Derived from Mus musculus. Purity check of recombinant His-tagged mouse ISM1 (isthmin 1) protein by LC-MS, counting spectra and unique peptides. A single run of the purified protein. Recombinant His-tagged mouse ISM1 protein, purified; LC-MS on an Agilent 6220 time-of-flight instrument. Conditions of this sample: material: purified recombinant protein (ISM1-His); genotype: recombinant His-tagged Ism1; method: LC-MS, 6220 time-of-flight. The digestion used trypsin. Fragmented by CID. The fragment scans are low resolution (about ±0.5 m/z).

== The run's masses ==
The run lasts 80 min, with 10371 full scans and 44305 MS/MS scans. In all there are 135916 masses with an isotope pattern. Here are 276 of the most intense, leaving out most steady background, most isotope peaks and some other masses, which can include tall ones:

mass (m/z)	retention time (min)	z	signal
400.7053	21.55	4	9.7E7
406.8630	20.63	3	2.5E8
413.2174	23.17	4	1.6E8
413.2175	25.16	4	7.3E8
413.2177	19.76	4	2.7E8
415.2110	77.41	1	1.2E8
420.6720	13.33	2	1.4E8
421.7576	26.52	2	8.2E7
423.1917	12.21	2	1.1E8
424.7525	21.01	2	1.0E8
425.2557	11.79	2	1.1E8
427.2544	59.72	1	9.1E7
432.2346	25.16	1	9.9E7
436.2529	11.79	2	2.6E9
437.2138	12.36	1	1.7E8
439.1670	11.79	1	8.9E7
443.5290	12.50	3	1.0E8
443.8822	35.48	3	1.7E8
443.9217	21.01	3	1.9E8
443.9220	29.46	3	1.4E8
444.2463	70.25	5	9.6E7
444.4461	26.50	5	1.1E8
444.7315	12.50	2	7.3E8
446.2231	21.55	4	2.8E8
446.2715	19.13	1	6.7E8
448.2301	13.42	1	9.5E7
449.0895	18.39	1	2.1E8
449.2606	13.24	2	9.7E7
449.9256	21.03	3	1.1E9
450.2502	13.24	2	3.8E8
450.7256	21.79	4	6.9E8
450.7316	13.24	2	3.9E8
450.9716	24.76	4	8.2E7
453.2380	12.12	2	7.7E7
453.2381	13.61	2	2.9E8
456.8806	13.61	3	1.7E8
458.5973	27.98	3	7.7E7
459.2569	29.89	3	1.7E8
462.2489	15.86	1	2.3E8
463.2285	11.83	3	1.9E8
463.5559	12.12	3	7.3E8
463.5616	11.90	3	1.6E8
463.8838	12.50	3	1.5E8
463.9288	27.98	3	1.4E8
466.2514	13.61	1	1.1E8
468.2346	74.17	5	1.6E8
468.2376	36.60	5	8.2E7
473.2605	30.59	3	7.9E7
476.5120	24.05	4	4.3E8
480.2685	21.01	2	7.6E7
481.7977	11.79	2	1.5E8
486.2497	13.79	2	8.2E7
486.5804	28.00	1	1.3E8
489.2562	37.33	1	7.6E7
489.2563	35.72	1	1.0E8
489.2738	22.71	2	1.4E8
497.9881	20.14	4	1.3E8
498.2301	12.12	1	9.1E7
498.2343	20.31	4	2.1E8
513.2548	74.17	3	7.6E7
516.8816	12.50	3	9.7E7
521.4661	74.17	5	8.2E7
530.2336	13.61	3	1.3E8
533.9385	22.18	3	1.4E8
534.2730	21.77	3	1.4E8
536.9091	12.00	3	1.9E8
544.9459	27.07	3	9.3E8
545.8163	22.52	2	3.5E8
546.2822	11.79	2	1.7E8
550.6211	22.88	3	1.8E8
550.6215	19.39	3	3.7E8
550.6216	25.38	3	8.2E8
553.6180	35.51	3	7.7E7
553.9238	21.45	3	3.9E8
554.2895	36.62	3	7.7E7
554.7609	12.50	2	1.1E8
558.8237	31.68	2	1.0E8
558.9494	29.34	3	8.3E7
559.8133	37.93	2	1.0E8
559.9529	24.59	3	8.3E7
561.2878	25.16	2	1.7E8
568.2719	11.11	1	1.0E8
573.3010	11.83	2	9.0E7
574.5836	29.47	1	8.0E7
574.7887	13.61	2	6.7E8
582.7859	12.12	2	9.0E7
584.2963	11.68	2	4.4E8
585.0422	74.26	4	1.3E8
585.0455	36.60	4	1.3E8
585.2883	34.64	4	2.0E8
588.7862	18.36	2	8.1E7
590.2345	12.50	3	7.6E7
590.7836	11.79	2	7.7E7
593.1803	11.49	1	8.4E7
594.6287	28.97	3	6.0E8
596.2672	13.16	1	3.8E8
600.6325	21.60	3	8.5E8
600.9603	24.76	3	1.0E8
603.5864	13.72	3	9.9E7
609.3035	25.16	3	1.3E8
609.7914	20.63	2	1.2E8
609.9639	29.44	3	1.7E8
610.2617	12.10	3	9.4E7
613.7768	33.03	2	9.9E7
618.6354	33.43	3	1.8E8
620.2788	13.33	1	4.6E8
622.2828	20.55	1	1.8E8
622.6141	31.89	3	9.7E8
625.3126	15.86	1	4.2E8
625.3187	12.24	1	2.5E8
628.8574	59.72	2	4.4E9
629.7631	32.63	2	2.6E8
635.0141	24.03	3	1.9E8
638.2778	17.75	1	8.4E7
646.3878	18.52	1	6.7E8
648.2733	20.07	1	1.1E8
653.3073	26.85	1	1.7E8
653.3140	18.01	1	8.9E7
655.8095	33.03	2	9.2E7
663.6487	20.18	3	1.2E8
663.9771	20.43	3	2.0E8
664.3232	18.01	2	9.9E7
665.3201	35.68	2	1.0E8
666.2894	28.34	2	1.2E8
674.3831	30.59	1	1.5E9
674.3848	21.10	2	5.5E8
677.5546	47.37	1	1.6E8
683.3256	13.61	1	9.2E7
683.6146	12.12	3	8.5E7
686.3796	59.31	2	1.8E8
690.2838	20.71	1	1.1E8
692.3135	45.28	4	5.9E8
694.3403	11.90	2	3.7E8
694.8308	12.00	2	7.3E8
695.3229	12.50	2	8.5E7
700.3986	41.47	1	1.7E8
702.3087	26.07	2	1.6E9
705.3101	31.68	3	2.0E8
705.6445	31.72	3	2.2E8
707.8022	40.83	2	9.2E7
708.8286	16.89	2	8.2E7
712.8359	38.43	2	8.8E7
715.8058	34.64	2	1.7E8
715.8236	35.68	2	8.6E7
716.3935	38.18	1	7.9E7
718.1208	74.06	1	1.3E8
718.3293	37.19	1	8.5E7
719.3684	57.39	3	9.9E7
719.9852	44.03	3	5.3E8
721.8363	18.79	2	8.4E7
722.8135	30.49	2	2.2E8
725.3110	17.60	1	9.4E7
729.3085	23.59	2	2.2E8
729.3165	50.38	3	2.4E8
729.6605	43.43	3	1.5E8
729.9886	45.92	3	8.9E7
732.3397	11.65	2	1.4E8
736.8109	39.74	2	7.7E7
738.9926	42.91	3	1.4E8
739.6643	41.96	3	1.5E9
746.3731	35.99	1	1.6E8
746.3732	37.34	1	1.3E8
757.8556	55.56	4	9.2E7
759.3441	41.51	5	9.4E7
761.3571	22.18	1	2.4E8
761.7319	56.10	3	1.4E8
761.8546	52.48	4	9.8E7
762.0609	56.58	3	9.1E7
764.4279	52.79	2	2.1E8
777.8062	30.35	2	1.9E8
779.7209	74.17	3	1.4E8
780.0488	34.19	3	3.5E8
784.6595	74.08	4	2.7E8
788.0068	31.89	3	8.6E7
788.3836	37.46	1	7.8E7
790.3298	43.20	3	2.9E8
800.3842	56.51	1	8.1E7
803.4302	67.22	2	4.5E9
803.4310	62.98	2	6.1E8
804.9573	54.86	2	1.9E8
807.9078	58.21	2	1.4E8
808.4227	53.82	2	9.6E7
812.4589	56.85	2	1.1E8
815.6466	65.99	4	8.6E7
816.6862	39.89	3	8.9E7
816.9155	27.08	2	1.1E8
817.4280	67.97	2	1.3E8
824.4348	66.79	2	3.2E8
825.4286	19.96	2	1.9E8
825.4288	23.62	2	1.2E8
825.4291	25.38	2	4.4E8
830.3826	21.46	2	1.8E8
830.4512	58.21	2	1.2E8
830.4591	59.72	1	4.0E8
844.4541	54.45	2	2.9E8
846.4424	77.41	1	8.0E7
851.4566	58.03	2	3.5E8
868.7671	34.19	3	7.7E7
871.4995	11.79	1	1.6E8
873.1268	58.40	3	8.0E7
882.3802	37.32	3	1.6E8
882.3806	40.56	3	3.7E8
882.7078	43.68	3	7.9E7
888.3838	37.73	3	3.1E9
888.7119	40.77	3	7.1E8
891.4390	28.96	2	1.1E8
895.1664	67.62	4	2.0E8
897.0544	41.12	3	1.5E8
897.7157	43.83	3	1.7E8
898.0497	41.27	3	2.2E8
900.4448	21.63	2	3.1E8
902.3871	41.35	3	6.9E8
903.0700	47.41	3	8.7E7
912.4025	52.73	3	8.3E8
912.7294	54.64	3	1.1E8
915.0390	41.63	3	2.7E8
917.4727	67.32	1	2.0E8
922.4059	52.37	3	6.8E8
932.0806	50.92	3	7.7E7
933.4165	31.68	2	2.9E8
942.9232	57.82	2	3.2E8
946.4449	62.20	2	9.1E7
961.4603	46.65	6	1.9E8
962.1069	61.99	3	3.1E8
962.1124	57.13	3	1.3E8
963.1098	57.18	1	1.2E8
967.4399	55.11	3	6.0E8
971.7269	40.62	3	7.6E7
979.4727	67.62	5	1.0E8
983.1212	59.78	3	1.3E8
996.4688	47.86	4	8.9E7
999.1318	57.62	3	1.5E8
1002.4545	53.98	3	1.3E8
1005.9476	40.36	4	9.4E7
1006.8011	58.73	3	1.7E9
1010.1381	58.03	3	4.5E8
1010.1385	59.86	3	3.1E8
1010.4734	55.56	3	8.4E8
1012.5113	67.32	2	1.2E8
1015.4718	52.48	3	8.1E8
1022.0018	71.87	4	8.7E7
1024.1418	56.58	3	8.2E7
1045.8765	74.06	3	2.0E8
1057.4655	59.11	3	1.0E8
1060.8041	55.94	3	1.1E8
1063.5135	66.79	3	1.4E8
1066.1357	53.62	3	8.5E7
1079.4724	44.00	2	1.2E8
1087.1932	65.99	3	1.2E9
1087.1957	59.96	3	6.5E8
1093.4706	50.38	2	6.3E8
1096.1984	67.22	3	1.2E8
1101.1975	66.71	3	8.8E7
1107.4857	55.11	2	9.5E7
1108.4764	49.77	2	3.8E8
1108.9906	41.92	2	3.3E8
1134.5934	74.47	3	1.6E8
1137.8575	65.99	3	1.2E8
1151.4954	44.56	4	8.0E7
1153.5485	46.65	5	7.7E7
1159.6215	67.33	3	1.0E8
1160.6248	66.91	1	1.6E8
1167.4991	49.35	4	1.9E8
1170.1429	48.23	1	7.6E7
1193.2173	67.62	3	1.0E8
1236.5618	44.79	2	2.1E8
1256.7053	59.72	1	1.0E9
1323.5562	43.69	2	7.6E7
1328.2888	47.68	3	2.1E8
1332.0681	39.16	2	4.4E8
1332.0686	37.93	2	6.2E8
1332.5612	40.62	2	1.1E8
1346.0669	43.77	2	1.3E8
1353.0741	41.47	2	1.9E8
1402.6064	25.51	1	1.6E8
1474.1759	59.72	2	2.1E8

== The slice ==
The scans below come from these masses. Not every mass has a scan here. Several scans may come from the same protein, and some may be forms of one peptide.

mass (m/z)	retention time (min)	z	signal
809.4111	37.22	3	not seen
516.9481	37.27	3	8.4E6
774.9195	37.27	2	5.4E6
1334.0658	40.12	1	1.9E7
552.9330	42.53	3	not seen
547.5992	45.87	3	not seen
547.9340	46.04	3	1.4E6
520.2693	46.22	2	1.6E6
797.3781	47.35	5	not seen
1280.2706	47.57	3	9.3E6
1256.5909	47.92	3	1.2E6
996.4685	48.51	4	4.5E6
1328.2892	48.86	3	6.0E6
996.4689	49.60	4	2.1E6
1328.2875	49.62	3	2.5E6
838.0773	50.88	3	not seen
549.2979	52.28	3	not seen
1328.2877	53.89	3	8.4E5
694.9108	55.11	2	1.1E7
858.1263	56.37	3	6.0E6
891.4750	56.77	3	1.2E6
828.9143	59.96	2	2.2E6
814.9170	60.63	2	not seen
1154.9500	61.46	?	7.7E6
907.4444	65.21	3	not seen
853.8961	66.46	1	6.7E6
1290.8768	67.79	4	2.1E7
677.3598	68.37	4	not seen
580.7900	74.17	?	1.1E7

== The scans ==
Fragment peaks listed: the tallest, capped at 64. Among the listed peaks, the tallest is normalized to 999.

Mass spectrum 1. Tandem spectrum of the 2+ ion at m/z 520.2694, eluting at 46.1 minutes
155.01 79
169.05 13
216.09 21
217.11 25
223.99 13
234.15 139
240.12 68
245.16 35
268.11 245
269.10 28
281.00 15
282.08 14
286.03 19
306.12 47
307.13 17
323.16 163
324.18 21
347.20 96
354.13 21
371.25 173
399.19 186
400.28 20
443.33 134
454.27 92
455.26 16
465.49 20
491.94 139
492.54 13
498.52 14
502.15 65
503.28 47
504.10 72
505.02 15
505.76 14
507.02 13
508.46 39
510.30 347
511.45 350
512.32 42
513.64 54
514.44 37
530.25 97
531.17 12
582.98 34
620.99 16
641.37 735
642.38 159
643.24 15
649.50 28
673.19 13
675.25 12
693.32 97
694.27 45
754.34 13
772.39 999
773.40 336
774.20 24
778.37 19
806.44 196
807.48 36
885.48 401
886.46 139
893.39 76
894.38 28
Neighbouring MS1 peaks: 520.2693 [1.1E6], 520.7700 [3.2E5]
Assigned peaks:
| m/z | ion |
|---|---|
| 234.15 | y2 +SK |
| 347.20 | y3 +I |
| 510.30 | y4 +Y |
| 641.37 | y5 +M |
| 772.39 | y6 +M |
| 885.48 | y7 +L |
| 443.33 | y7^2 |
| 491.94 | y8^2 +P |
| 155.01 | b2 +GP |
| 268.11 | b3 +L |
| 399.19 | b4 +M |
| 530.25 | b5 +M |
| 693.32 | b6 +Y |
| 806.44 | b7 +I |
| 893.39 | b8 +S |
| 216.09 | y2-H2O |
| 217.11 | y2-NH3 |
| 240.12 | a3 |
| 371.25 | a4 |
| 511.45 | parent-H2O^2 |
| 400.28 | b4 isotope |
| 531.17 | b5 isotope |
| 642.38 | y5 isotope |
| 694.27 | b6 isotope |
| 773.40 | y6 isotope |
| 807.48 | b7 isotope |
| 886.46 | y7 isotope |
| 894.38 | b8 isotope |
Assignment: GPLMMYISK (confidence 0.99)

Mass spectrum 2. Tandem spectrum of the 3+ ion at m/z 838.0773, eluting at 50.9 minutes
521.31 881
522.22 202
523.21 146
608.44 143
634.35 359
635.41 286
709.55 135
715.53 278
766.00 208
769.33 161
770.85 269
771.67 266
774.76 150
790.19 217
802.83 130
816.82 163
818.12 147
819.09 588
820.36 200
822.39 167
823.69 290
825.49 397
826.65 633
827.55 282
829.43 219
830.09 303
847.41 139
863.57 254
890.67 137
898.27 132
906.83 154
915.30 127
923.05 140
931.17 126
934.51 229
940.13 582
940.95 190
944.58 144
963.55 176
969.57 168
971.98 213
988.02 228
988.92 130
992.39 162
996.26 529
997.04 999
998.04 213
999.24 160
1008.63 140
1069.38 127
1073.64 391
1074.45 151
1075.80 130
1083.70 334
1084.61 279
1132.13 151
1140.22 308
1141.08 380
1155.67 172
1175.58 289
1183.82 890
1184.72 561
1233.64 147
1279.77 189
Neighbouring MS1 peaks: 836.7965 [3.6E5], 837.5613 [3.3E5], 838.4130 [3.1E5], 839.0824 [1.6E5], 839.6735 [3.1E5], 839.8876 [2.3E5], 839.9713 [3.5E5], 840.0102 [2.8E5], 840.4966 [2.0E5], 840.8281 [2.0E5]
Assigned peaks:
| m/z | ion |
|---|---|
| 521.31 | y4 |
| 634.35 | y5 +L |
| 847.41 | y7 +NV |
| 934.51 | y8 +S |
| 1279.77 | y11 +SEE |
| 1155.67 | y20^2 |
| 1233.64 | b11 |
| 790.19 | b14^2 +SEE |
| 890.67 | b16^2 +SN |
| 940.13 | b17^2 +V |
| 996.26 | b18^2 +L |
| 1083.70 | b19^2 +C[+71.0371] |
| 1140.22 | b20^2 +L |
| 1183.82 | b21^2 +S |
| 829.43 | y7-H2O |
| 522.22 | y4 isotope |
Assignment: SDPVVSYRETVSEESNVLC[+71.0371]LSK (confidence 0.90)

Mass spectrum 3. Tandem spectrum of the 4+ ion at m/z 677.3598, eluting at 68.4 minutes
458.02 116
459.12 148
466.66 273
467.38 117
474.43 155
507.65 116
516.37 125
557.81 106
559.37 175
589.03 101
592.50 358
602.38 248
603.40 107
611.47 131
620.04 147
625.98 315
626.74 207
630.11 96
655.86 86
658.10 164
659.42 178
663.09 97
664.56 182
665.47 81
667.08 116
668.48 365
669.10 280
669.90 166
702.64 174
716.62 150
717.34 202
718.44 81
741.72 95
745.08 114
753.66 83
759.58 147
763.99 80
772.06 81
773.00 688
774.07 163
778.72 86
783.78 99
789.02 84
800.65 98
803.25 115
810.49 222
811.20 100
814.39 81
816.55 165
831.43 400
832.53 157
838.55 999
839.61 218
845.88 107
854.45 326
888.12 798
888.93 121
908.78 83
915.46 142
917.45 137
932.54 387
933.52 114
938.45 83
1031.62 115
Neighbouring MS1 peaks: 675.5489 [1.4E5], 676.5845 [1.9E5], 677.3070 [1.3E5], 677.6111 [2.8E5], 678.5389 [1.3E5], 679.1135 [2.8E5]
Assigned peaks:
| m/z | ion |
|---|---|
| 474.43 | y4 |
| 602.38 | y6 +GA |
| 717.34 | y7 +D |
| 831.43 | y8 +N |
| 932.54 | y9 +T |
| 1031.62 | y10 +V |
| 716.62 | b14^2 |
| 773.00 | b15^2 +L |
| 838.55 | b16^2 +M |
| 888.12 | b17^2 +V |
| 592.50 | b17^3 |
| 938.45 | b18^2 +T |
| 625.98 | b18^3 |
| 854.45 | b25^3 |
| 603.40 | y6 isotope |
| 718.44 | y7 isotope |
| 832.53 | y8 isotope |
| 933.52 | y9 isotope |
Assignment: GM(ox)DKILLSSGRDAALMVTNDGATILK (confidence 0.95)

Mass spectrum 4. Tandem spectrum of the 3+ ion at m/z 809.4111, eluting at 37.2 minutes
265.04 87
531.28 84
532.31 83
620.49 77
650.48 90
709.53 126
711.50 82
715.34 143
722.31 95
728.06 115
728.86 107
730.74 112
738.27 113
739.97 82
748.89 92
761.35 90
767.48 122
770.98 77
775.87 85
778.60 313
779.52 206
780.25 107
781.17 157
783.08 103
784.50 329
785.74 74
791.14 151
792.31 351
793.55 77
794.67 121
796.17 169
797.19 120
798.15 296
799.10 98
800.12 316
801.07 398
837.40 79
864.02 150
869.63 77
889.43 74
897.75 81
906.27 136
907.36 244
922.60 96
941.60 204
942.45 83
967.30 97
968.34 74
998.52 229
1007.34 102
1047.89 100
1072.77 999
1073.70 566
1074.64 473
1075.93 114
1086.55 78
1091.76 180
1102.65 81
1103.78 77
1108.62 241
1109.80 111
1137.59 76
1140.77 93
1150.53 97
Assigned peaks:
| m/z | ion |
|---|---|
| 620.49 | y5 |
| 1137.59 | y10 |
| 906.27 | y16^2 |
| 941.60 | y17^2 +A |
| 1047.89 | y19^2 +VI |
| 728.06 | y20^3 +S |
| 967.30 | b9 |
| 796.17 | b15^2 |
| 531.28 | b15^3 |
| 1140.77 | b21^2 |
| 1086.55 | b10-H2O |
| 968.34 | b9 isotope |
Assignment: NMSVIAHVDHGKSTLTDSLVC[+71.0371]K (confidence 0.90)

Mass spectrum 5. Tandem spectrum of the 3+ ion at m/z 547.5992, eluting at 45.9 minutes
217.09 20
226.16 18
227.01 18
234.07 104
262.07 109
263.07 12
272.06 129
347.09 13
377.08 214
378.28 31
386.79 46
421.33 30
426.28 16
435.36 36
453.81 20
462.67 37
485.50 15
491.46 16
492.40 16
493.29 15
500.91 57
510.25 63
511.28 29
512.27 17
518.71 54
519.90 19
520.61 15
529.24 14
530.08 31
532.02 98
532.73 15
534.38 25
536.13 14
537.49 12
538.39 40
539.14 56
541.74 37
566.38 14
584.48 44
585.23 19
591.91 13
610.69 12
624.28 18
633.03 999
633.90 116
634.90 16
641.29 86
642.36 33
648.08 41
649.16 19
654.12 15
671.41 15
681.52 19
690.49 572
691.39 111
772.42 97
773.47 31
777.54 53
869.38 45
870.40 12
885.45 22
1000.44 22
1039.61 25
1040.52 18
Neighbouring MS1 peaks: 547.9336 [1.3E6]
Against scan 1, this peptide measures about 601.25 Da heavier. Shared peaks include scan 1's y2, y4, y5, y6 and y7. Moved by the same mass: scan 1's b3 to 869.38 (b8 here), b4 to 1000.44 (b9 here).
Assigned peaks:
| m/z | ion |
|---|---|
| 234.07 | y2 +SK |
| 510.25 | y4 +YI |
| 641.29 | y5 +M |
| 772.42 | y6 +M |
| 386.79 | y6^2 |
| 885.45 | y7 +L |
| 1039.61 | y9 +GP |
| 584.48 | y10^2 +K |
| 633.03 | y11^2 +P |
| 690.49 | y12^2 +D |
| 777.54 | y13^2 +C[+71.0371] |
| 262.07 | b2 +SC[+71.0371] |
| 377.08 | b3 +D |
| 869.38 | b8 |
| 435.36 | b8^2 |
| 1000.44 | b9 +M |
| 500.91 | b9^2 |
| 217.09 | y2-NH3 |
| 642.36 | y5 isotope |
| 773.47 | y6 isotope |
| 870.40 | b8 isotope |
| 1040.52 | y9 isotope |
Assignment: SC[+71.0371]DPKGPLMMYISK (confidence 0.90)

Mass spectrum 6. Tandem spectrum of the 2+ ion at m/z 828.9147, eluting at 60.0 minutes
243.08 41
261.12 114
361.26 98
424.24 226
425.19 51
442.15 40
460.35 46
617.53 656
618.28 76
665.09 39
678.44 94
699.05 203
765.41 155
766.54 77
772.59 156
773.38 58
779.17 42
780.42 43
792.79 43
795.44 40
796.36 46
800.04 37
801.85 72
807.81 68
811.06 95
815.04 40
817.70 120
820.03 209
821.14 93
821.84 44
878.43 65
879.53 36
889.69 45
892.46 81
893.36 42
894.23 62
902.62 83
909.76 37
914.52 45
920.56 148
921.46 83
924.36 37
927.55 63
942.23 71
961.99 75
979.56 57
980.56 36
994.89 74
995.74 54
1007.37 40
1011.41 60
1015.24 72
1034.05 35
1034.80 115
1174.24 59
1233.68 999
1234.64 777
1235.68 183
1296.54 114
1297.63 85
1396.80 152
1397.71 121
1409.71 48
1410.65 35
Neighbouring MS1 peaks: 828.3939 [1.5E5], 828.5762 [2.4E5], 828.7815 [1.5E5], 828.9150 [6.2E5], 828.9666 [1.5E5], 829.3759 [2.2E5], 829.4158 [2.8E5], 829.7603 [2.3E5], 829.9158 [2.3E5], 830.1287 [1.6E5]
Assigned peaks:
| m/z | ion |
|---|---|
| 361.26 | y3 +LTK |
| 460.35 | y4 +V |
| 678.44 | y6 +SM |
| 765.41 | y7 +S |
| 1233.68 | y11 |
| 617.53 | y11^2 |
| 424.24 | b3 +(fo)-TFF |
| 892.46 | b7 |
| 979.56 | b8 +S |
| 1296.54 | b11 +SMV |
| 1409.71 | b12 +L |
| 820.03 | parent-H2O^2 |
| 425.19 | b3 isotope |
| 766.54 | y7 isotope |
| 893.36 | b7 isotope |
| 980.56 | b8 isotope |
| 1234.64 | y11 isotope |
| 1297.63 | b11 isotope |
| 1410.65 | b12 isotope |
Assignment: (fo)-TFFPEEISSMVLTK (confidence 0.90)

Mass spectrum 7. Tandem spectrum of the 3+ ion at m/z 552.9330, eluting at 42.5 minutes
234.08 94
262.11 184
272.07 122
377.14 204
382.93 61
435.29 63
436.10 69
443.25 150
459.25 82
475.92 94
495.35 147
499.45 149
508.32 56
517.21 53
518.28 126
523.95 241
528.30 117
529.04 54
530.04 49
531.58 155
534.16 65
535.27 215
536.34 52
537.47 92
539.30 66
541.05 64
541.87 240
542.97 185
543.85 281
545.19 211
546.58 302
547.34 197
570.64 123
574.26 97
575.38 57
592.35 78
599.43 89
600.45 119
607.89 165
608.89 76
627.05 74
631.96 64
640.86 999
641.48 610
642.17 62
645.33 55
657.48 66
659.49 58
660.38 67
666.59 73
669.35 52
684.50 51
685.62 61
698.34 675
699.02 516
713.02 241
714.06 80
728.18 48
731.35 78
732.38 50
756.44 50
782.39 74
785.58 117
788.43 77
Against scan 5, the neutral mass is about 16.00 Da heavier. Recurring here: that scan's b2, b3, b8^2 and y5. Moved by the same mass, divided by the ion's charge: that scan's y6 to 788.43, y10^2 to 592.35, y11^2 to 640.86, y12^2 to 698.34, y13^2 to 785.58.
Assigned peaks:
| m/z | ion |
|---|---|
| 641.48 | y5 |
| 788.43 | y6 +M[+15.9949] |
| 528.30 | y9^2 +GPL |
| 592.35 | y10^2 +K |
| 640.86 | y11^2 +P |
| 698.34 | y12^2 +D |
| 785.58 | y13^2 +C[+71.0371] |
| 262.11 | b2 +SC[+71.0371] |
| 377.14 | b3 +D |
| 659.49 | b6 +PKG |
| 756.44 | b7 +P |
| 435.29 | b8^2 +L |
| 234.08 | y2 or a2 |
| 574.26 | b10^2 or a5 |
Assignment: SC[+71.0371]DPKGPLM[+15.9949]MYISK (confidence 0.70); SC[+71.0371]DPKGPLMM[+15.9949]YISK (confidence 0.15)

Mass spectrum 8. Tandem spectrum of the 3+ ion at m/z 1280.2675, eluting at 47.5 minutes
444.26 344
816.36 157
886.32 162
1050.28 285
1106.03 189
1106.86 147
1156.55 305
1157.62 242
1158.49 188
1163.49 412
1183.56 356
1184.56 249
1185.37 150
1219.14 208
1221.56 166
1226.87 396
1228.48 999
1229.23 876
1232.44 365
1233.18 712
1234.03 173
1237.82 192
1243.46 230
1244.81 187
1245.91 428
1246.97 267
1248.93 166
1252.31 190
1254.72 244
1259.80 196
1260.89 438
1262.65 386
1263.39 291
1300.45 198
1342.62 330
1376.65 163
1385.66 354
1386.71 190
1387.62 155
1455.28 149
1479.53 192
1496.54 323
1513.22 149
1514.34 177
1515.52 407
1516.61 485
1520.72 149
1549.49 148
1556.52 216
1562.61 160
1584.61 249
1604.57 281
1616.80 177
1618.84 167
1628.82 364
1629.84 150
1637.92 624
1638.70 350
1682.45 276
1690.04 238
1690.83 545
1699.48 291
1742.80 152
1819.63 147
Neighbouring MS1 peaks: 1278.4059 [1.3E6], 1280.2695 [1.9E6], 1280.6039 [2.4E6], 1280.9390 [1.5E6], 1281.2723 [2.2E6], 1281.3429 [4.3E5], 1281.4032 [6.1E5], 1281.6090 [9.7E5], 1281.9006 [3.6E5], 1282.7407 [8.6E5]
Assigned peaks:
| m/z | ion |
|---|---|
| 444.26 | y4 |
| 1183.56 | y11 |
| 1385.66 | y13 +SD |
| 1106.03 | y20^2 |
| 1226.87 | y22^2 +QL |
| 1342.62 | y25^2 +SGS |
| 886.32 | b9 |
| 1156.55 | b12 +GNV |
| 1243.46 | b13 +S |
| 1300.45 | b14 +G |
| 1628.82 | b17 +SQL |
| 1163.49 | b23^2 |
| 1157.62 | b12 isotope |
| 1184.56 | y11 isotope |
| 1386.71 | y13 isotope |
| 1629.84 | b17 isotope |
Assignment: ASDRQDAAAGNVSGSQLQNNLNLESDSTSETSFPLSK (confidence 0.90)

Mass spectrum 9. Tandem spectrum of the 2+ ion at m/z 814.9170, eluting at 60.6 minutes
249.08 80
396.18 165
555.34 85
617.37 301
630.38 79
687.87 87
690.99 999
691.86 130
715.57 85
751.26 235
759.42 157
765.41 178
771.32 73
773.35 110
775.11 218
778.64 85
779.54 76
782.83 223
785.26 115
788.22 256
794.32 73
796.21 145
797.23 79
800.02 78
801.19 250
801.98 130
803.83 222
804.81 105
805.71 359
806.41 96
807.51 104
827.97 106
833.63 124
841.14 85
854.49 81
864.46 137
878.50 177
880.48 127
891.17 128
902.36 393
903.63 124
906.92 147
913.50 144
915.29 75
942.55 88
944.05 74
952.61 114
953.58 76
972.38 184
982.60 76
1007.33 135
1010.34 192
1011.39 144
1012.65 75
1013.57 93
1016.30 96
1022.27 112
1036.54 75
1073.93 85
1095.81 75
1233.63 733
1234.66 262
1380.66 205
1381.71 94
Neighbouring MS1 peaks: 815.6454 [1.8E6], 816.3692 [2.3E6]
Relative to scan 6, this peptide measures about 28.00 Da lighter. The peaks in common include that scan's y7, y11 and y11^2. Moved by the same mass: scan 6's b3 to 396.18, b7 to 864.46.
Assigned peaks:
| m/z | ion |
|---|---|
| 765.41 | y7 |
| 878.50 | y8 +I |
| 1233.63 | y11 +PEE |
| 617.37 | y11^2 |
| 1380.66 | y12 +F |
| 690.99 | y12^2 |
| 249.08 | b2 +TF |
| 396.18 | b3 +F |
| 751.26 | b6 +PEE |
| 864.46 | b7 +I |
| 805.71 | parent-H2O^2 |
| 1234.66 | y11 isotope |
Assignment: TFFPEEISSMVLTK (confidence 0.90)

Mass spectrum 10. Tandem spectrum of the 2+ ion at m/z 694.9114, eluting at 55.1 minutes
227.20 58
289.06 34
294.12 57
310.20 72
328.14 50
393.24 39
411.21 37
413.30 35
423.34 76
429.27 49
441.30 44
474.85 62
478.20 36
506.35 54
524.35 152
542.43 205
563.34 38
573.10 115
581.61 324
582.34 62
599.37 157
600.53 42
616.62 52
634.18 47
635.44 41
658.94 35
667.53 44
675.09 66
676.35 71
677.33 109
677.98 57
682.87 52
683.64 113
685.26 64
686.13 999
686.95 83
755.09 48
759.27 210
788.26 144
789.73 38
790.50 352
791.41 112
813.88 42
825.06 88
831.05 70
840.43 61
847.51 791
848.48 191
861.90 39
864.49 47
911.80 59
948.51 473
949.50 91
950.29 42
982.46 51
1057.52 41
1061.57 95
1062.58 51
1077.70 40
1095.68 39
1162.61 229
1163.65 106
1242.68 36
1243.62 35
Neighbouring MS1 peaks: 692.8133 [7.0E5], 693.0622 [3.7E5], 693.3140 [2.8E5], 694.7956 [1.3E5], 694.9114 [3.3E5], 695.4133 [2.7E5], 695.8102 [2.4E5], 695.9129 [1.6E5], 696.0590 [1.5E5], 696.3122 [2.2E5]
Assigned peaks:
| m/z | ion |
|---|---|
| 294.12 | y2 +FK |
| 478.20 | y4 +AI |
| 790.50 | y7 +PTN |
| 847.51 | y8 +G |
| 948.51 | y9 +T |
| 474.85 | y9^2 |
| 1061.57 | y10 +L |
| 1162.61 | y11 +T |
| 581.61 | y11^2 |
| 227.20 | b2 +II |
| 328.14 | b3 +T |
| 441.30 | b4 +L |
| 542.43 | b5 +T |
| 599.37 | b6 +G |
| 982.46 | b10 |
| 1095.68 | b11 +I |
| 1242.68 | b12 +F |
| 676.35 | y6-NH3 |
| 573.10 | y11-H2O^2 |
| 310.20 | b3-H2O |
| 423.34 | b4-H2O |
| 524.35 | b5-H2O |
| 1077.70 | b11-H2O |
| 413.30 | a4 |
| 686.13 | parent-H2O^2 |
| 600.53 | b6 isotope |
| 791.41 | y7 isotope |
| 848.48 | y8 isotope |
| 949.50 | y9 isotope |
| 1062.58 | y10 isotope |
| 1163.65 | y11 isotope |
| 1243.62 | b12 isotope |
Assignment: IITLTGPTNAIFK (confidence 0.99)

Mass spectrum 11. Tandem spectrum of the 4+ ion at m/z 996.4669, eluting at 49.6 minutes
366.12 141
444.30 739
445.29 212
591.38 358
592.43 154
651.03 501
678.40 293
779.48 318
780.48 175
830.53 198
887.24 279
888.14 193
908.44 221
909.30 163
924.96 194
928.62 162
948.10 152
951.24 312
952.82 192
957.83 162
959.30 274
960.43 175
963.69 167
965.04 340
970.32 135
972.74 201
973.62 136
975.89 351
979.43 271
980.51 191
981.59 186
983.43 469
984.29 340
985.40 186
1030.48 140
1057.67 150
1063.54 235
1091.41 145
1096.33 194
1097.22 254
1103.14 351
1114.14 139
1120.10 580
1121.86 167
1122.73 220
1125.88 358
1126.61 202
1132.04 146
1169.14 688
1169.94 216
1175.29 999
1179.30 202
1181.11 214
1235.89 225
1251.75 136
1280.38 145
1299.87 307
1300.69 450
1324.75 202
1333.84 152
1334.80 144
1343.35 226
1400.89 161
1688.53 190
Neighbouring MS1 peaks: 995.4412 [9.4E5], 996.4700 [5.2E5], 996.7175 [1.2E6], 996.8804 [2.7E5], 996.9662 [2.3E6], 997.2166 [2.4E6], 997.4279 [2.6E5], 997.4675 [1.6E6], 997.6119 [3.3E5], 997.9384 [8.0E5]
Compared with scan 8, the neutral mass is about 144.06 Da heavier. The peaks in common include scan 8's y4. Moved by the same mass: that scan's b9 to 1030.48 (b11 here), b12 to 1300.69 (b14 here).
Assigned peaks:
| m/z | ion |
|---|---|
| 444.30 | y4 |
| 591.38 | y5 +F |
| 678.40 | y6 +S |
| 779.48 | y7 +T |
| 908.44 | y8 +E |
| 1280.38 | y37^3 |
| 959.30 | b10 |
| 1030.48 | b11 +A |
| 1300.69 | b14 +GNV |
| 651.03 | b14^2 |
| 830.53 | b18^2 |
| 887.24 | b19^2 +L |
| 951.24 | b20^2 +Q |
| 1121.86 | b23^2 +NNL |
| 1299.87 | b26^2 +NLE |
| 1343.35 | b27^2 +S |
| 1400.89 | b28^2 +D |
| 1097.22 | y20-H2O^2 |
| 445.29 | y4 isotope |
| 592.43 | y5 isotope |
| 780.48 | y7 isotope |
| 909.30 | y8 isotope |
| 960.43 | b10 isotope |
Assignment: SGASDRQDAAAGNVSGSQLQNNLNLESDSTSETSFPLSK (confidence 0.99)

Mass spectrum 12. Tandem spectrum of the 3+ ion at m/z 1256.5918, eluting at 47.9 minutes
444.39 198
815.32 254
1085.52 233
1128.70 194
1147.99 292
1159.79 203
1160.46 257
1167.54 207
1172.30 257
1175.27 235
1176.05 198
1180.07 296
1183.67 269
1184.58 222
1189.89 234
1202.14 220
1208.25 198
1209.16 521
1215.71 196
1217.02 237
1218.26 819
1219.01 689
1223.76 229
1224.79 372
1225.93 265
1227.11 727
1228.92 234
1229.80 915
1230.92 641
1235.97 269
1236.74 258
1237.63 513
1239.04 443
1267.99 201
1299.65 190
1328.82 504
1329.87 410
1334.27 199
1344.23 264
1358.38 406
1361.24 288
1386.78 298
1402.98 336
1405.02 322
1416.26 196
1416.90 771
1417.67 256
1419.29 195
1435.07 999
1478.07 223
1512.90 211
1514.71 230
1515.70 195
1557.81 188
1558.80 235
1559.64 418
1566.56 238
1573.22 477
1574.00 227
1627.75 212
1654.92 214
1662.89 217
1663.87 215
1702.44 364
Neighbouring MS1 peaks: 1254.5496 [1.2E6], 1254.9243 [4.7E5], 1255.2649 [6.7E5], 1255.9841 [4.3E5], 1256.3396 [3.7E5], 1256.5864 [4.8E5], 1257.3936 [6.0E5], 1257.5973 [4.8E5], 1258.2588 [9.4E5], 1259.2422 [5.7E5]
Against scan 8, this peptide measures about 71.03 Da lighter. Shared peaks include that scan's y4 and y11. Shifted by that mass: that scan's b9 to 815.32 (b8 here), b12 to 1085.52 (b11 here), b14 to 1229.80 (b13 here), b17 to 1557.81 (b16 here).
Assigned peaks:
| m/z | ion |
|---|---|
| 444.39 | y4 |
| 1183.67 | y11 |
| 1514.71 | y14 +ESD |
| 1627.75 | y15 +L |
| 1512.90 | y29^2 |
| 815.32 | b8 |
| 1085.52 | b11 +GNV |
| 1229.80 | b13 +SG |
| 1557.81 | b16 +SQL |
| 1235.97 | b24^2 |
| 1662.89 | b32^2 |
| 1299.65 | b14-NH3 |
| 1702.44 | b33-H2O^2 |
| 1184.58 | y11 isotope |
| 1230.92 | b13 isotope |
| 1515.70 | y14 isotope |
Assignment: SDRQDAAAGNVSGSQLQNNLNLESDSTSETSFPLSK (confidence 0.90)

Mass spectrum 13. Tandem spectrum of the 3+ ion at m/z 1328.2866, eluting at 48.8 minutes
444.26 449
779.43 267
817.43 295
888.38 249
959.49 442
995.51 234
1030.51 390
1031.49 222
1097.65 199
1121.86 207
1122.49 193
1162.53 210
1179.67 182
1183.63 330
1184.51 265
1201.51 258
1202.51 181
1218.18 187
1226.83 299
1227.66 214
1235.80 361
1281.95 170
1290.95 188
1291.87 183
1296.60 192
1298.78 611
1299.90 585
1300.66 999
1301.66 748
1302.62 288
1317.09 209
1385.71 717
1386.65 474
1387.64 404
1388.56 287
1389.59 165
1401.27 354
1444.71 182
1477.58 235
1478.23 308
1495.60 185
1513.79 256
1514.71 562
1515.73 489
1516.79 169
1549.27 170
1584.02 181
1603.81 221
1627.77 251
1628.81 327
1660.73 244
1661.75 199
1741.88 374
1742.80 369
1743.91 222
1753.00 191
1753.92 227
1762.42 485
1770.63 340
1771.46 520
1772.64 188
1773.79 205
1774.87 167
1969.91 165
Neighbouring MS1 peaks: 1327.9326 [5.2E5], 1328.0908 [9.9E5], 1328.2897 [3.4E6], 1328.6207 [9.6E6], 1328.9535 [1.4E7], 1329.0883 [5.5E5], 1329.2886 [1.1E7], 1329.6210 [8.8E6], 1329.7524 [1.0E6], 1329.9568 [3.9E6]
Same neutral mass as scan 11, at another charge. The peaks in common include scan 11's b10, b11, b14, b23^2, y4 and y7.
Assigned peaks:
| m/z | ion |
|---|---|
| 444.26 | y4 |
| 779.43 | y7 +TSF |
| 995.51 | y9 +SE |
| 1183.63 | y11 +ST |
| 1385.71 | y13 +SD |
| 1514.71 | y14 +E |
| 1627.77 | y15 +L |
| 1741.88 | y16 +N |
| 1162.53 | y21^2 |
| 1226.83 | y22^2 +Q |
| 1477.58 | y28^2 |
| 1584.02 | y31^2 +AAA |
| 817.43 | b8 |
| 888.38 | b9 +A |
| 959.49 | b10 +A |
| 1030.51 | b11 +A |
| 1201.51 | b13 +GN |
| 1300.66 | b14 +V |
| 1444.71 | b16 +SG |
| 1121.86 | b23^2 |
| 1770.63 | b35^2 |
| 1513.79 | b17-H2O |
| 1298.78 | y24^2 or y12 |
| 1031.49 | b11 isotope |
| 1202.51 | b13 isotope |
| 1301.66 | b14 isotope |
| 1386.65 | y13 isotope |
| 1515.73 | y14 isotope |
| 1742.80 | y16 isotope |
Assignment: SGASDRQDAAAGNVSGSQLQNNLNLESDSTSETSFPLSK (confidence 0.99)

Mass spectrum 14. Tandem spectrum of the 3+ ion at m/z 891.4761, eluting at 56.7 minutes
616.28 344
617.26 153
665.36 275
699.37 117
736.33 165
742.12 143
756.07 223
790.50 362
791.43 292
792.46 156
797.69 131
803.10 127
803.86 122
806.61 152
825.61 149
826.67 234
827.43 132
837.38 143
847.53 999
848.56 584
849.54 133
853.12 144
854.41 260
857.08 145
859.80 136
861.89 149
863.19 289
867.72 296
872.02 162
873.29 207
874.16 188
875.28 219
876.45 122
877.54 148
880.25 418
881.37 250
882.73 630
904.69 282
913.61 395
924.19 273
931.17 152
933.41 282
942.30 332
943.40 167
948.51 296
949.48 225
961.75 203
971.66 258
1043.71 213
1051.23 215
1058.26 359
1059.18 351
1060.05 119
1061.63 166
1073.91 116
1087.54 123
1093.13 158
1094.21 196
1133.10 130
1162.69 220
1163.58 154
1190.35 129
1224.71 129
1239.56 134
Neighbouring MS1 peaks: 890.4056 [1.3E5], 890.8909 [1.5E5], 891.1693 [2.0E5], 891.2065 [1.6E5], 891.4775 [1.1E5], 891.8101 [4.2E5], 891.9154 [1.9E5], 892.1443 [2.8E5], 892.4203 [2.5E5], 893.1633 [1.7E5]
Against scan 10, the neutral mass is about 1283.60 Da heavier. Recurring here: that scan's y7, y8, y9, y10 and y11.
Assigned peaks:
| m/z | ion |
|---|---|
| 790.50 | y7 |
| 847.53 | y8 +G |
| 948.51 | y9 +T |
| 1061.63 | y10 +L |
| 1162.69 | y11 +T |
| 699.37 | b12^2 |
| 756.07 | b13^2 +I |
| 806.61 | b14^2 +T |
| 863.19 | b15^2 +L |
| 913.61 | b16^2 +T |
| 942.30 | b17^2 +G |
| 1190.35 | b22^2 |
| 848.56 | y8 isotope |
| 949.48 | y9 isotope |
| 1163.58 | y11 isotope |
Assignment: INISEGNC[+71.0371]PERIITLTGPTNAIFK (confidence 0.90)

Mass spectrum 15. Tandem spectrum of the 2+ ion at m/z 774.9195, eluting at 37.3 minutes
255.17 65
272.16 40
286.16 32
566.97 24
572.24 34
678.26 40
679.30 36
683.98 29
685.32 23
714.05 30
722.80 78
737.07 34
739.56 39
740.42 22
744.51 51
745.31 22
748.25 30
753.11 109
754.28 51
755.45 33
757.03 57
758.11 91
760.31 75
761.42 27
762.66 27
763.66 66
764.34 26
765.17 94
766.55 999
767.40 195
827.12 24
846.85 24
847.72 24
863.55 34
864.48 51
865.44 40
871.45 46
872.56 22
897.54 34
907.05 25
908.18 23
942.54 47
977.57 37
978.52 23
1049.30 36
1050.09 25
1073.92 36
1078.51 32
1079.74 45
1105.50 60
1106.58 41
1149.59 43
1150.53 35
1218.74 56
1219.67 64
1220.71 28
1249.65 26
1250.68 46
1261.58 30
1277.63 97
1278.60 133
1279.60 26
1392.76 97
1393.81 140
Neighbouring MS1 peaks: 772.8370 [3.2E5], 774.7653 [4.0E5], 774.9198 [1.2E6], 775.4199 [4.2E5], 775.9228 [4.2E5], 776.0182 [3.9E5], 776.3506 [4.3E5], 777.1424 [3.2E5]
Assigned peaks:
| m/z | ion |
|---|---|
| 272.16 | y2 +PR |
| 572.24 | y5 +TAQ |
| 685.32 | y6 +L |
| 871.45 | y8 +SV |
| 942.54 | y9 +A |
| 1105.50 | y10 +Y |
| 1218.74 | y11 +L |
| 1392.76 | y12 +C[+71.0371] |
| 678.26 | b5 |
| 864.48 | b7 +SV |
| 977.57 | b8 +L |
| 1078.51 | b9 +T |
| 1149.59 | b10 +A |
| 1277.63 | b11 +Q |
| 255.17 | y2-NH3 |
| 748.25 | b6-NH3 |
| 1249.65 | a11 |
| 872.56 | y8 isotope |
| 978.52 | b8 isotope |
| 1106.58 | y10 isotope |
| 1150.53 | b10 isotope |
Assignment: RC[+71.0371]LYASVLTAQPR (confidence 0.90)

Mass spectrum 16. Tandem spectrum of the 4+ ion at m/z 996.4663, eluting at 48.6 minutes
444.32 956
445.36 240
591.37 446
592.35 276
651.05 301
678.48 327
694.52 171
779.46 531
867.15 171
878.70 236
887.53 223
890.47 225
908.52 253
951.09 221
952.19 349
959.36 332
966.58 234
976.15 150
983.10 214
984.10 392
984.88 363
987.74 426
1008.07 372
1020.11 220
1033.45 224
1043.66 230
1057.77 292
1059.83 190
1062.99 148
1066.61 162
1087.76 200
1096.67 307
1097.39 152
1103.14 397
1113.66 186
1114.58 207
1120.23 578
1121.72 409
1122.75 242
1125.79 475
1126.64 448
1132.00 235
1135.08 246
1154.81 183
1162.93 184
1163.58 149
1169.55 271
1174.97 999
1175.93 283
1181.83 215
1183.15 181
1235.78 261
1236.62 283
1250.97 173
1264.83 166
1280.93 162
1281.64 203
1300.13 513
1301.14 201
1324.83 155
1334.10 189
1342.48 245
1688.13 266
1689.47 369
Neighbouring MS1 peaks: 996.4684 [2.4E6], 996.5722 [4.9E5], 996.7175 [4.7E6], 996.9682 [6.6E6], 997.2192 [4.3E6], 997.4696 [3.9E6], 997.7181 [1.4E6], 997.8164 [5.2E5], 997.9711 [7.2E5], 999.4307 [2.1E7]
Same neutral mass as scan 13, in a different charge state and at about the same time. Recurring here: that scan's b10, b23^2, y4, y7 and y21^2.
Assigned peaks:
| m/z | ion |
|---|---|
| 444.32 | y4 |
| 591.37 | y5 +F |
| 678.48 | y6 +S |
| 779.46 | y7 +T |
| 908.52 | y8 +E |
| 1096.67 | y10 +TS |
| 1162.93 | y21^2 |
| 1342.48 | y25^2 |
| 959.36 | b10 |
| 651.05 | b14^2 |
| 694.52 | b15^2 +S |
| 951.09 | b20^2 |
| 1008.07 | b21^2 +N |
| 1121.72 | b23^2 +NL |
| 890.47 | y8-H2O |
| 1281.64 | y12-NH3 |
| 1169.55 | b24-H2O^2 |
| 445.36 | y4 isotope |
Assignment: SGASDRQDAAAGNVSGSQLQNNLNLESDSTSETSFPLSK (confidence 0.90)

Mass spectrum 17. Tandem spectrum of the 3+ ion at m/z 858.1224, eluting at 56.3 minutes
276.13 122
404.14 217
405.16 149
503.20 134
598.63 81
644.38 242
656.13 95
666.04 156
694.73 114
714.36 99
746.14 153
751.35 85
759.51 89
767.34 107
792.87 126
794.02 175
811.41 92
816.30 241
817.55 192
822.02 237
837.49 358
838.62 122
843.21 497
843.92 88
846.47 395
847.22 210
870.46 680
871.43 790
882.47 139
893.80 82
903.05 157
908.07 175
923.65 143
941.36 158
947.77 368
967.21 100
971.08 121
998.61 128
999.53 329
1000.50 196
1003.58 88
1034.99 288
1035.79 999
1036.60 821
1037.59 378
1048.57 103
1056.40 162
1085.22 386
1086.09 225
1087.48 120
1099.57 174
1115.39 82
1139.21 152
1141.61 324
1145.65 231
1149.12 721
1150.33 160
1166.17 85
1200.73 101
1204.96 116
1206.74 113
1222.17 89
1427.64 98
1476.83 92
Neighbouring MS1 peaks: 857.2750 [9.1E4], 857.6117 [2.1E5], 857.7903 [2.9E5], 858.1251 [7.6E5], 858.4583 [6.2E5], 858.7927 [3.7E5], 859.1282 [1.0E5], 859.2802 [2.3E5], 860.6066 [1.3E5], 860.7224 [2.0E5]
Assigned peaks:
| m/z | ion |
|---|---|
| 644.38 | y6 |
| 870.46 | y8 +PE |
| 941.36 | y9 +A |
| 998.61 | y10 +G |
| 1145.65 | y11 +F |
| 751.35 | y14^2 +N(deam)KL |
| 1035.79 | y20^2 |
| 1085.22 | y21^2 +V |
| 1149.12 | y22^2 +Q |
| 276.13 | b2 +FQ |
| 404.14 | b3 +Q |
| 503.20 | b4 +V |
| 1427.64 | b13 |
| 714.36 | b13^2 |
| 816.30 | b7 or b15^2 |
| 843.21 | y16^2 or b16-H2O^2 |
Assignment: FQQVPTDALAN(deam)KLFGAPEPSTIAR (confidence 0.85); anything else (confidence 0.15)

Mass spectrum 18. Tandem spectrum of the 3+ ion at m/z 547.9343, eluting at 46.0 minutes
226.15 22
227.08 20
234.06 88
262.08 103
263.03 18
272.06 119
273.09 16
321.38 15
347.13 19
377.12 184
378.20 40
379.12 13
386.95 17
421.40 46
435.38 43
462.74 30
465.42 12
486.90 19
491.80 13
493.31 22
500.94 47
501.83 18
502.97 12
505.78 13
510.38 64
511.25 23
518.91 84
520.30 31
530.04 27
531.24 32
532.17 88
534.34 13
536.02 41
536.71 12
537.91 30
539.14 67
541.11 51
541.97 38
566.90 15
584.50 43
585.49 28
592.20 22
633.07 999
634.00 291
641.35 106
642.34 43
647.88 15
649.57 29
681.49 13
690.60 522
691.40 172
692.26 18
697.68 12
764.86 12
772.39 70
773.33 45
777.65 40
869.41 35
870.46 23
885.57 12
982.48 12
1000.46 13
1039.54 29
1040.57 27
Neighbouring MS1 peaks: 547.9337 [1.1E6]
Assigned peaks:
| m/z | ion |
|---|---|
| 510.38 | y4 |
| 641.35 | y5 +M |
| 772.39 | y6 +M |
| 1039.54 | y9 +GPL |
| 520.30 | y9^2 |
| 584.50 | y10^2 +K |
| 633.07 | y11^2 +P |
| 690.60 | y12^2 +D |
| 518.91 | y13^3 +C[+71.0371] |
| 262.08 | b2 +SC[+71.0371] |
| 377.12 | b3 +D |
| 869.41 | b8 |
| 435.38 | b8^2 |
| 1000.46 | b9 +M |
| 500.94 | b9^2 |
| 493.31 | y4-NH3 |
| 234.06 | y2 or a2 |
| 378.20 | b3 isotope |
| 773.33 | y6 isotope |
| 870.46 | b8 isotope |
Assignment: SC[+71.0371]DPKGPLMMYISK as its M+1 isotope (confidence 0.90)

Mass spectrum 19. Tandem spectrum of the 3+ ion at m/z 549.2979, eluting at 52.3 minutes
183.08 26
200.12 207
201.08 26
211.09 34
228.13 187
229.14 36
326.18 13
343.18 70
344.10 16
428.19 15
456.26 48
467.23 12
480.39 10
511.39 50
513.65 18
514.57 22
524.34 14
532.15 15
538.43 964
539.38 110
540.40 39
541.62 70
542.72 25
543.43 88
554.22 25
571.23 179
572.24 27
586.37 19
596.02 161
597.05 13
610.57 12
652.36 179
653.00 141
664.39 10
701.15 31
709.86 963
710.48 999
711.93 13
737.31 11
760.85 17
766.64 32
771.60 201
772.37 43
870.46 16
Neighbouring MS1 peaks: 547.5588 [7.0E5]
Assigned peaks:
| m/z | ion |
|---|---|
| 538.43 | y9^2 |
| 596.02 | y10^2 +D |
| 652.36 | y11^2 +I |
| 709.86 | y12^2 +D |
| 766.64 | y13^2 +L |
| 228.13 | b2 +NL |
| 343.18 | b3 +D |
| 456.26 | b4 +I |
| 571.23 | b5 +D |
| 211.09 | b2-NH3 |
| 554.22 | b5-NH3 |
| 200.12 | a2 |
| 572.24 | b5 isotope |
Assignment: NLDIDPKLQEYLGK (confidence 0.99)

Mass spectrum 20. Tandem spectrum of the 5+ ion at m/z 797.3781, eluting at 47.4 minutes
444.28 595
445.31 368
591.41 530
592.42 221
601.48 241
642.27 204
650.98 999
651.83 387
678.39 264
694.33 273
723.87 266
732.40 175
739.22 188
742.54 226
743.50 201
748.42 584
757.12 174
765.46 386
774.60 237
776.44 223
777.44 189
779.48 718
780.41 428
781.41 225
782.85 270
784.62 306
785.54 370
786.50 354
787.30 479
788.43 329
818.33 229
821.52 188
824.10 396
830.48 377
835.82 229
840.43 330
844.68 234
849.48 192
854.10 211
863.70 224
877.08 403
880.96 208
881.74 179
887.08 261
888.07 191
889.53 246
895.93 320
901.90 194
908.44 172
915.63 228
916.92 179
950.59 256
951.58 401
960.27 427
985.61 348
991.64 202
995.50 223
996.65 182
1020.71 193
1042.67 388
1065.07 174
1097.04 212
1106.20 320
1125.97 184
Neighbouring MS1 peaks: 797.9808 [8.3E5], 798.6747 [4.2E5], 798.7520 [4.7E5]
The same neutral mass as scan 11, at another charge, but 2 min earlier. Shared peaks include that scan's b14^2, b18^2, b19^2, y4, y5, y6, y7 and y8.
Assigned peaks:
| m/z | ion |
|---|---|
| 444.28 | y4 |
| 591.41 | y5 +F |
| 678.39 | y6 +S |
| 779.48 | y7 +T |
| 908.44 | y8 +E |
| 995.50 | y9 +S |
| 1106.20 | y20^2 |
| 601.48 | b13^2 |
| 650.98 | b14^2 +V |
| 694.33 | b15^2 +S |
| 830.48 | b18^2 +GSQ |
| 887.08 | b19^2 +L |
| 1065.07 | b22^2 +QNN |
| 592.42 | y5 isotope |
| 780.41 | y7 isotope |
Assignment: SGASDRQDAAAGNVSGSQLQNNLNLESDSTSETSFPLSK (confidence 0.90)

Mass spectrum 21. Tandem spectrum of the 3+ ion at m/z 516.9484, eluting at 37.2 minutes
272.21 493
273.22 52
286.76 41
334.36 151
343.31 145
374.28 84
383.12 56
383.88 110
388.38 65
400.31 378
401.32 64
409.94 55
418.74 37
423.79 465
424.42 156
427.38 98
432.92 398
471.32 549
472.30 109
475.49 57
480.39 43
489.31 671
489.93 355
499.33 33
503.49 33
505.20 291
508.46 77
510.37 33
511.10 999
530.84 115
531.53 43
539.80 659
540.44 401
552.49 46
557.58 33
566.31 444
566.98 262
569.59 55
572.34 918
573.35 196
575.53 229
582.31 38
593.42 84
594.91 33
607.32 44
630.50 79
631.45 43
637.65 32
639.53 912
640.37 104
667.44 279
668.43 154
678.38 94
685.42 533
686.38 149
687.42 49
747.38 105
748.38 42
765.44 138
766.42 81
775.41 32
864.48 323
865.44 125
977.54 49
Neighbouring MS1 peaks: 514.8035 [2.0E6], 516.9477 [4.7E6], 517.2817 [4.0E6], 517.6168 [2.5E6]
The same neutral mass as scan 15, at another charge and at about the same time. Recurring here: that scan's b5, b7, b8, y2, y5 and y6.
Assigned peaks:
| m/z | ion |
|---|---|
| 272.21 | y2 +PR |
| 400.31 | y3 +Q |
| 471.32 | y4 +A |
| 572.34 | y5 +T |
| 286.76 | y5^2 |
| 685.42 | y6 +L |
| 343.31 | y6^2 |
| 607.32 | b4 |
| 678.38 | b5 +A |
| 765.44 | b6 +S |
| 864.48 | b7 +V |
| 432.92 | b7^2 |
| 977.54 | b8 +L |
| 489.31 | b8^2 |
| 539.80 | b9^2 +T |
| 575.53 | b10^2 +A |
| 639.53 | b11^2 +Q |
| 667.44 | y6-H2O |
| 334.36 | y6-H2O^2 |
| 747.38 | b6-H2O |
| 374.28 | b6-H2O^2 |
| 423.79 | b7-H2O^2 |
| 480.39 | b8-H2O^2 |
| 530.84 | b9-H2O^2 |
| 566.31 | b10-H2O^2 |
| 427.38 | y8-H2O^2 or b3-NH3 |
| 511.10 | parent-H2O^3 |
| 401.32 | y3 isotope |
| 472.30 | y4 isotope |
| 573.35 | y5 isotope |
| 668.43 | y6-H2O isotope |
| 686.38 | y6 isotope |
| 766.42 | b6 isotope |
| 865.44 | b7 isotope |
Assignment: RC[+71.0371]LYASVLTAQPR (confidence 0.90)

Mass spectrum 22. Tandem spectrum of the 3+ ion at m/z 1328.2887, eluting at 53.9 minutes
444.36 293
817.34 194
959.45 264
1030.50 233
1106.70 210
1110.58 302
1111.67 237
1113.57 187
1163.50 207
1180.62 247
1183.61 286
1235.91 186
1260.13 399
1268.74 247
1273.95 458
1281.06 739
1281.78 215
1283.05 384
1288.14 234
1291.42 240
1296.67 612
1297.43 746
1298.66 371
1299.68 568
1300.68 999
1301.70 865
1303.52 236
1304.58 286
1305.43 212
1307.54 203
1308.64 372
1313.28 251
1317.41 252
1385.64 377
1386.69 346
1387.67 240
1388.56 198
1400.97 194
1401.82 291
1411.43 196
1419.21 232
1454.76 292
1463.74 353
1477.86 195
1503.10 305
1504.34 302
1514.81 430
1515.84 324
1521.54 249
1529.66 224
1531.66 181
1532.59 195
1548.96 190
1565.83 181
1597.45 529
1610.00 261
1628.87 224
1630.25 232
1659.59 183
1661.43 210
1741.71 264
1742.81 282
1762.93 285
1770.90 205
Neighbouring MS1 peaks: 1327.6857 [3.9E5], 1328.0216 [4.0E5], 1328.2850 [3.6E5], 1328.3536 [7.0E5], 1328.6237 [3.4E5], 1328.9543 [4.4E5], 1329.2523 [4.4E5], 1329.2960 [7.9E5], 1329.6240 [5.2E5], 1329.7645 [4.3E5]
The same neutral mass as scan 11, at another charge, but 4 min later. The peaks in common include scan 11's b10, b11, b14, b26^2, b28^2 and y4.
Assigned peaks:
| m/z | ion |
|---|---|
| 444.36 | y4 |
| 1183.61 | y11 |
| 1385.64 | y13 +SD |
| 1514.81 | y14 +E |
| 817.34 | b8 |
| 959.45 | b10 +AA |
| 1030.50 | b11 +A |
| 1300.68 | b14 +GNV |
| 1531.66 | b17 +SGS |
| 1299.68 | b26^2 |
| 1400.97 | b28^2 +SD |
| 1301.70 | b14 isotope |
| 1386.69 | y13 isotope |
| 1515.84 | y14 isotope |
| 1532.59 | b17 isotope |
Assignment: SGASDRQDAAAGNVSGSQLQNNLNLESDSTSETSFPLSK (confidence 0.90)

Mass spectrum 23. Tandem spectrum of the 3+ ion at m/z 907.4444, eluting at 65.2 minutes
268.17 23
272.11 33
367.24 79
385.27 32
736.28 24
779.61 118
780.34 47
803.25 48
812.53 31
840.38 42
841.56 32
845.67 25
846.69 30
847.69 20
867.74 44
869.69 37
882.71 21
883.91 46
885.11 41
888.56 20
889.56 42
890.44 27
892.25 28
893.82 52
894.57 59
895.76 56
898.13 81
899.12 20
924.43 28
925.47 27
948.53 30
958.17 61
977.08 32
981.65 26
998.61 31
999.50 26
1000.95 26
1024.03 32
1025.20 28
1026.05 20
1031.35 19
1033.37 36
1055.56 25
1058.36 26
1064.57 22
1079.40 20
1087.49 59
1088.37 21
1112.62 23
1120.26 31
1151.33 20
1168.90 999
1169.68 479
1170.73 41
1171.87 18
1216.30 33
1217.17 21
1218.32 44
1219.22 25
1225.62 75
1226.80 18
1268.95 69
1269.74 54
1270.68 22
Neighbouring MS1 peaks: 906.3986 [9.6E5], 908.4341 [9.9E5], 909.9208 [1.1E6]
Assigned peaks:
| m/z | ion |
|---|---|
| 272.11 | y2 +PR |
| 1079.40 | y9 |
| 1055.56 | y18^2 |
| 1120.26 | y19^2 +E |
| 1168.90 | y20^2 +P |
| 779.61 | y20^3 |
| 1218.32 | y21^2 +V |
| 385.27 | b4 |
| 268.17 | b3-H2O |
| 367.24 | b4-H2O |
| 1064.57 | b10-NH3 |
Assignment: ALTVPELTQQVFDAKNMMAAC[+71.0371]DPR (confidence 0.90)

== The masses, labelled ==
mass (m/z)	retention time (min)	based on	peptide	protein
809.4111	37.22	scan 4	NMSVIAHVDHGKSTLTDSLVC[+71.0371]K	Eef2
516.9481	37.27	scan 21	RC[+71.0371]LYASVLTAQPR	Eef2
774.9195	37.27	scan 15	RC[+71.0371]LYASVLTAQPR	Eef2
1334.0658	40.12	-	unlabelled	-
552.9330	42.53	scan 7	SC[+71.0371]DPKGPLM[+15.9949]MYISK (site uncertain)	Eef2
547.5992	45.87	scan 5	SC[+71.0371]DPKGPLMMYISK	Eef2
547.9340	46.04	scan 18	SC[+71.0371]DPKGPLMMYISK as its M+1 isotope	Eef2
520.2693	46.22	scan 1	GPLMMYISK	Eef2
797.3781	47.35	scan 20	SGASDRQDAAAGNVSGSQLQNNLNLESDSTSETSFPLSK	Ism1
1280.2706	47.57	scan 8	ASDRQDAAAGNVSGSQLQNNLNLESDSTSETSFPLSK	Ism1
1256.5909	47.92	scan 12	SDRQDAAAGNVSGSQLQNNLNLESDSTSETSFPLSK	Ism1
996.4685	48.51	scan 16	SGASDRQDAAAGNVSGSQLQNNLNLESDSTSETSFPLSK	Ism1
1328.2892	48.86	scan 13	SGASDRQDAAAGNVSGSQLQNNLNLESDSTSETSFPLSK	Ism1
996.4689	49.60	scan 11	SGASDRQDAAAGNVSGSQLQNNLNLESDSTSETSFPLSK	Ism1
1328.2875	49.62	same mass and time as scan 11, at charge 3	SGASDRQDAAAGNVSGSQLQNNLNLESDSTSETSFPLSK	Ism1
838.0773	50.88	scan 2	SDPVVSYRETVSEESNVLC[+71.0371]LSK	Eef2
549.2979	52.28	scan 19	NLDIDPKLQEYLGK	Larp1
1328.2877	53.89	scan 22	SGASDRQDAAAGNVSGSQLQNNLNLESDSTSETSFPLSK	Ism1
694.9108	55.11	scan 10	IITLTGPTNAIFK	Pcbp1
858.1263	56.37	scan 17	FQQVPTDALAN(deam)KLFGAPEPSTIAR	Larp1
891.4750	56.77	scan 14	INISEGNC[+71.0371]PERIITLTGPTNAIFK	Pcbp1
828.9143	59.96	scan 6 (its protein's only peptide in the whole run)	(fo)-TFFPEEISSMVLTK	Hspa2 (rests on one peptide)
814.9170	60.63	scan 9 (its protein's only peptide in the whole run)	TFFPEEISSMVLTK	Hspa2 (rests on one peptide)
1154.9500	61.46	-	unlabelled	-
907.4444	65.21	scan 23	ALTVPELTQQVFDAKNMMAAC[+71.0371]DPR	Tubb5
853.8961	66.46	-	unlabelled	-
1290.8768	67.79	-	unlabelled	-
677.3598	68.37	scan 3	GM(ox)DKILLSSGRDAALMVTNDGATILK	Cct2
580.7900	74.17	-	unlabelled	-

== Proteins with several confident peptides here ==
- Scans 1, 2, 4, 5, 7, 15, 18 and 21: 5 peptides of Elongation factor 2 (Eef2, P58252). These scans cover residues 21-42, 387-400, 573-594 and 727-739 of its 858 residues.
- Scans 8, 11, 12, 13, 16, 20 and 22: 3 peptides of Isthmin 1, angiogenesis inhibitor (Ism1, V9GXR4). These scans cover residues 27-65 of its 461 residues.
- Scans 10 and 14: 2 peptides of Poly(rC)-binding protein 1 (Pcbp1, P60335). These scans cover residues 47-70 of its 356 residues.
- Scans 17 and 19: 2 peptides of La-related protein 1 (Larp1, Q6ZQ58). These scans cover residues 719-742 and 981-994 of its 1072 residues.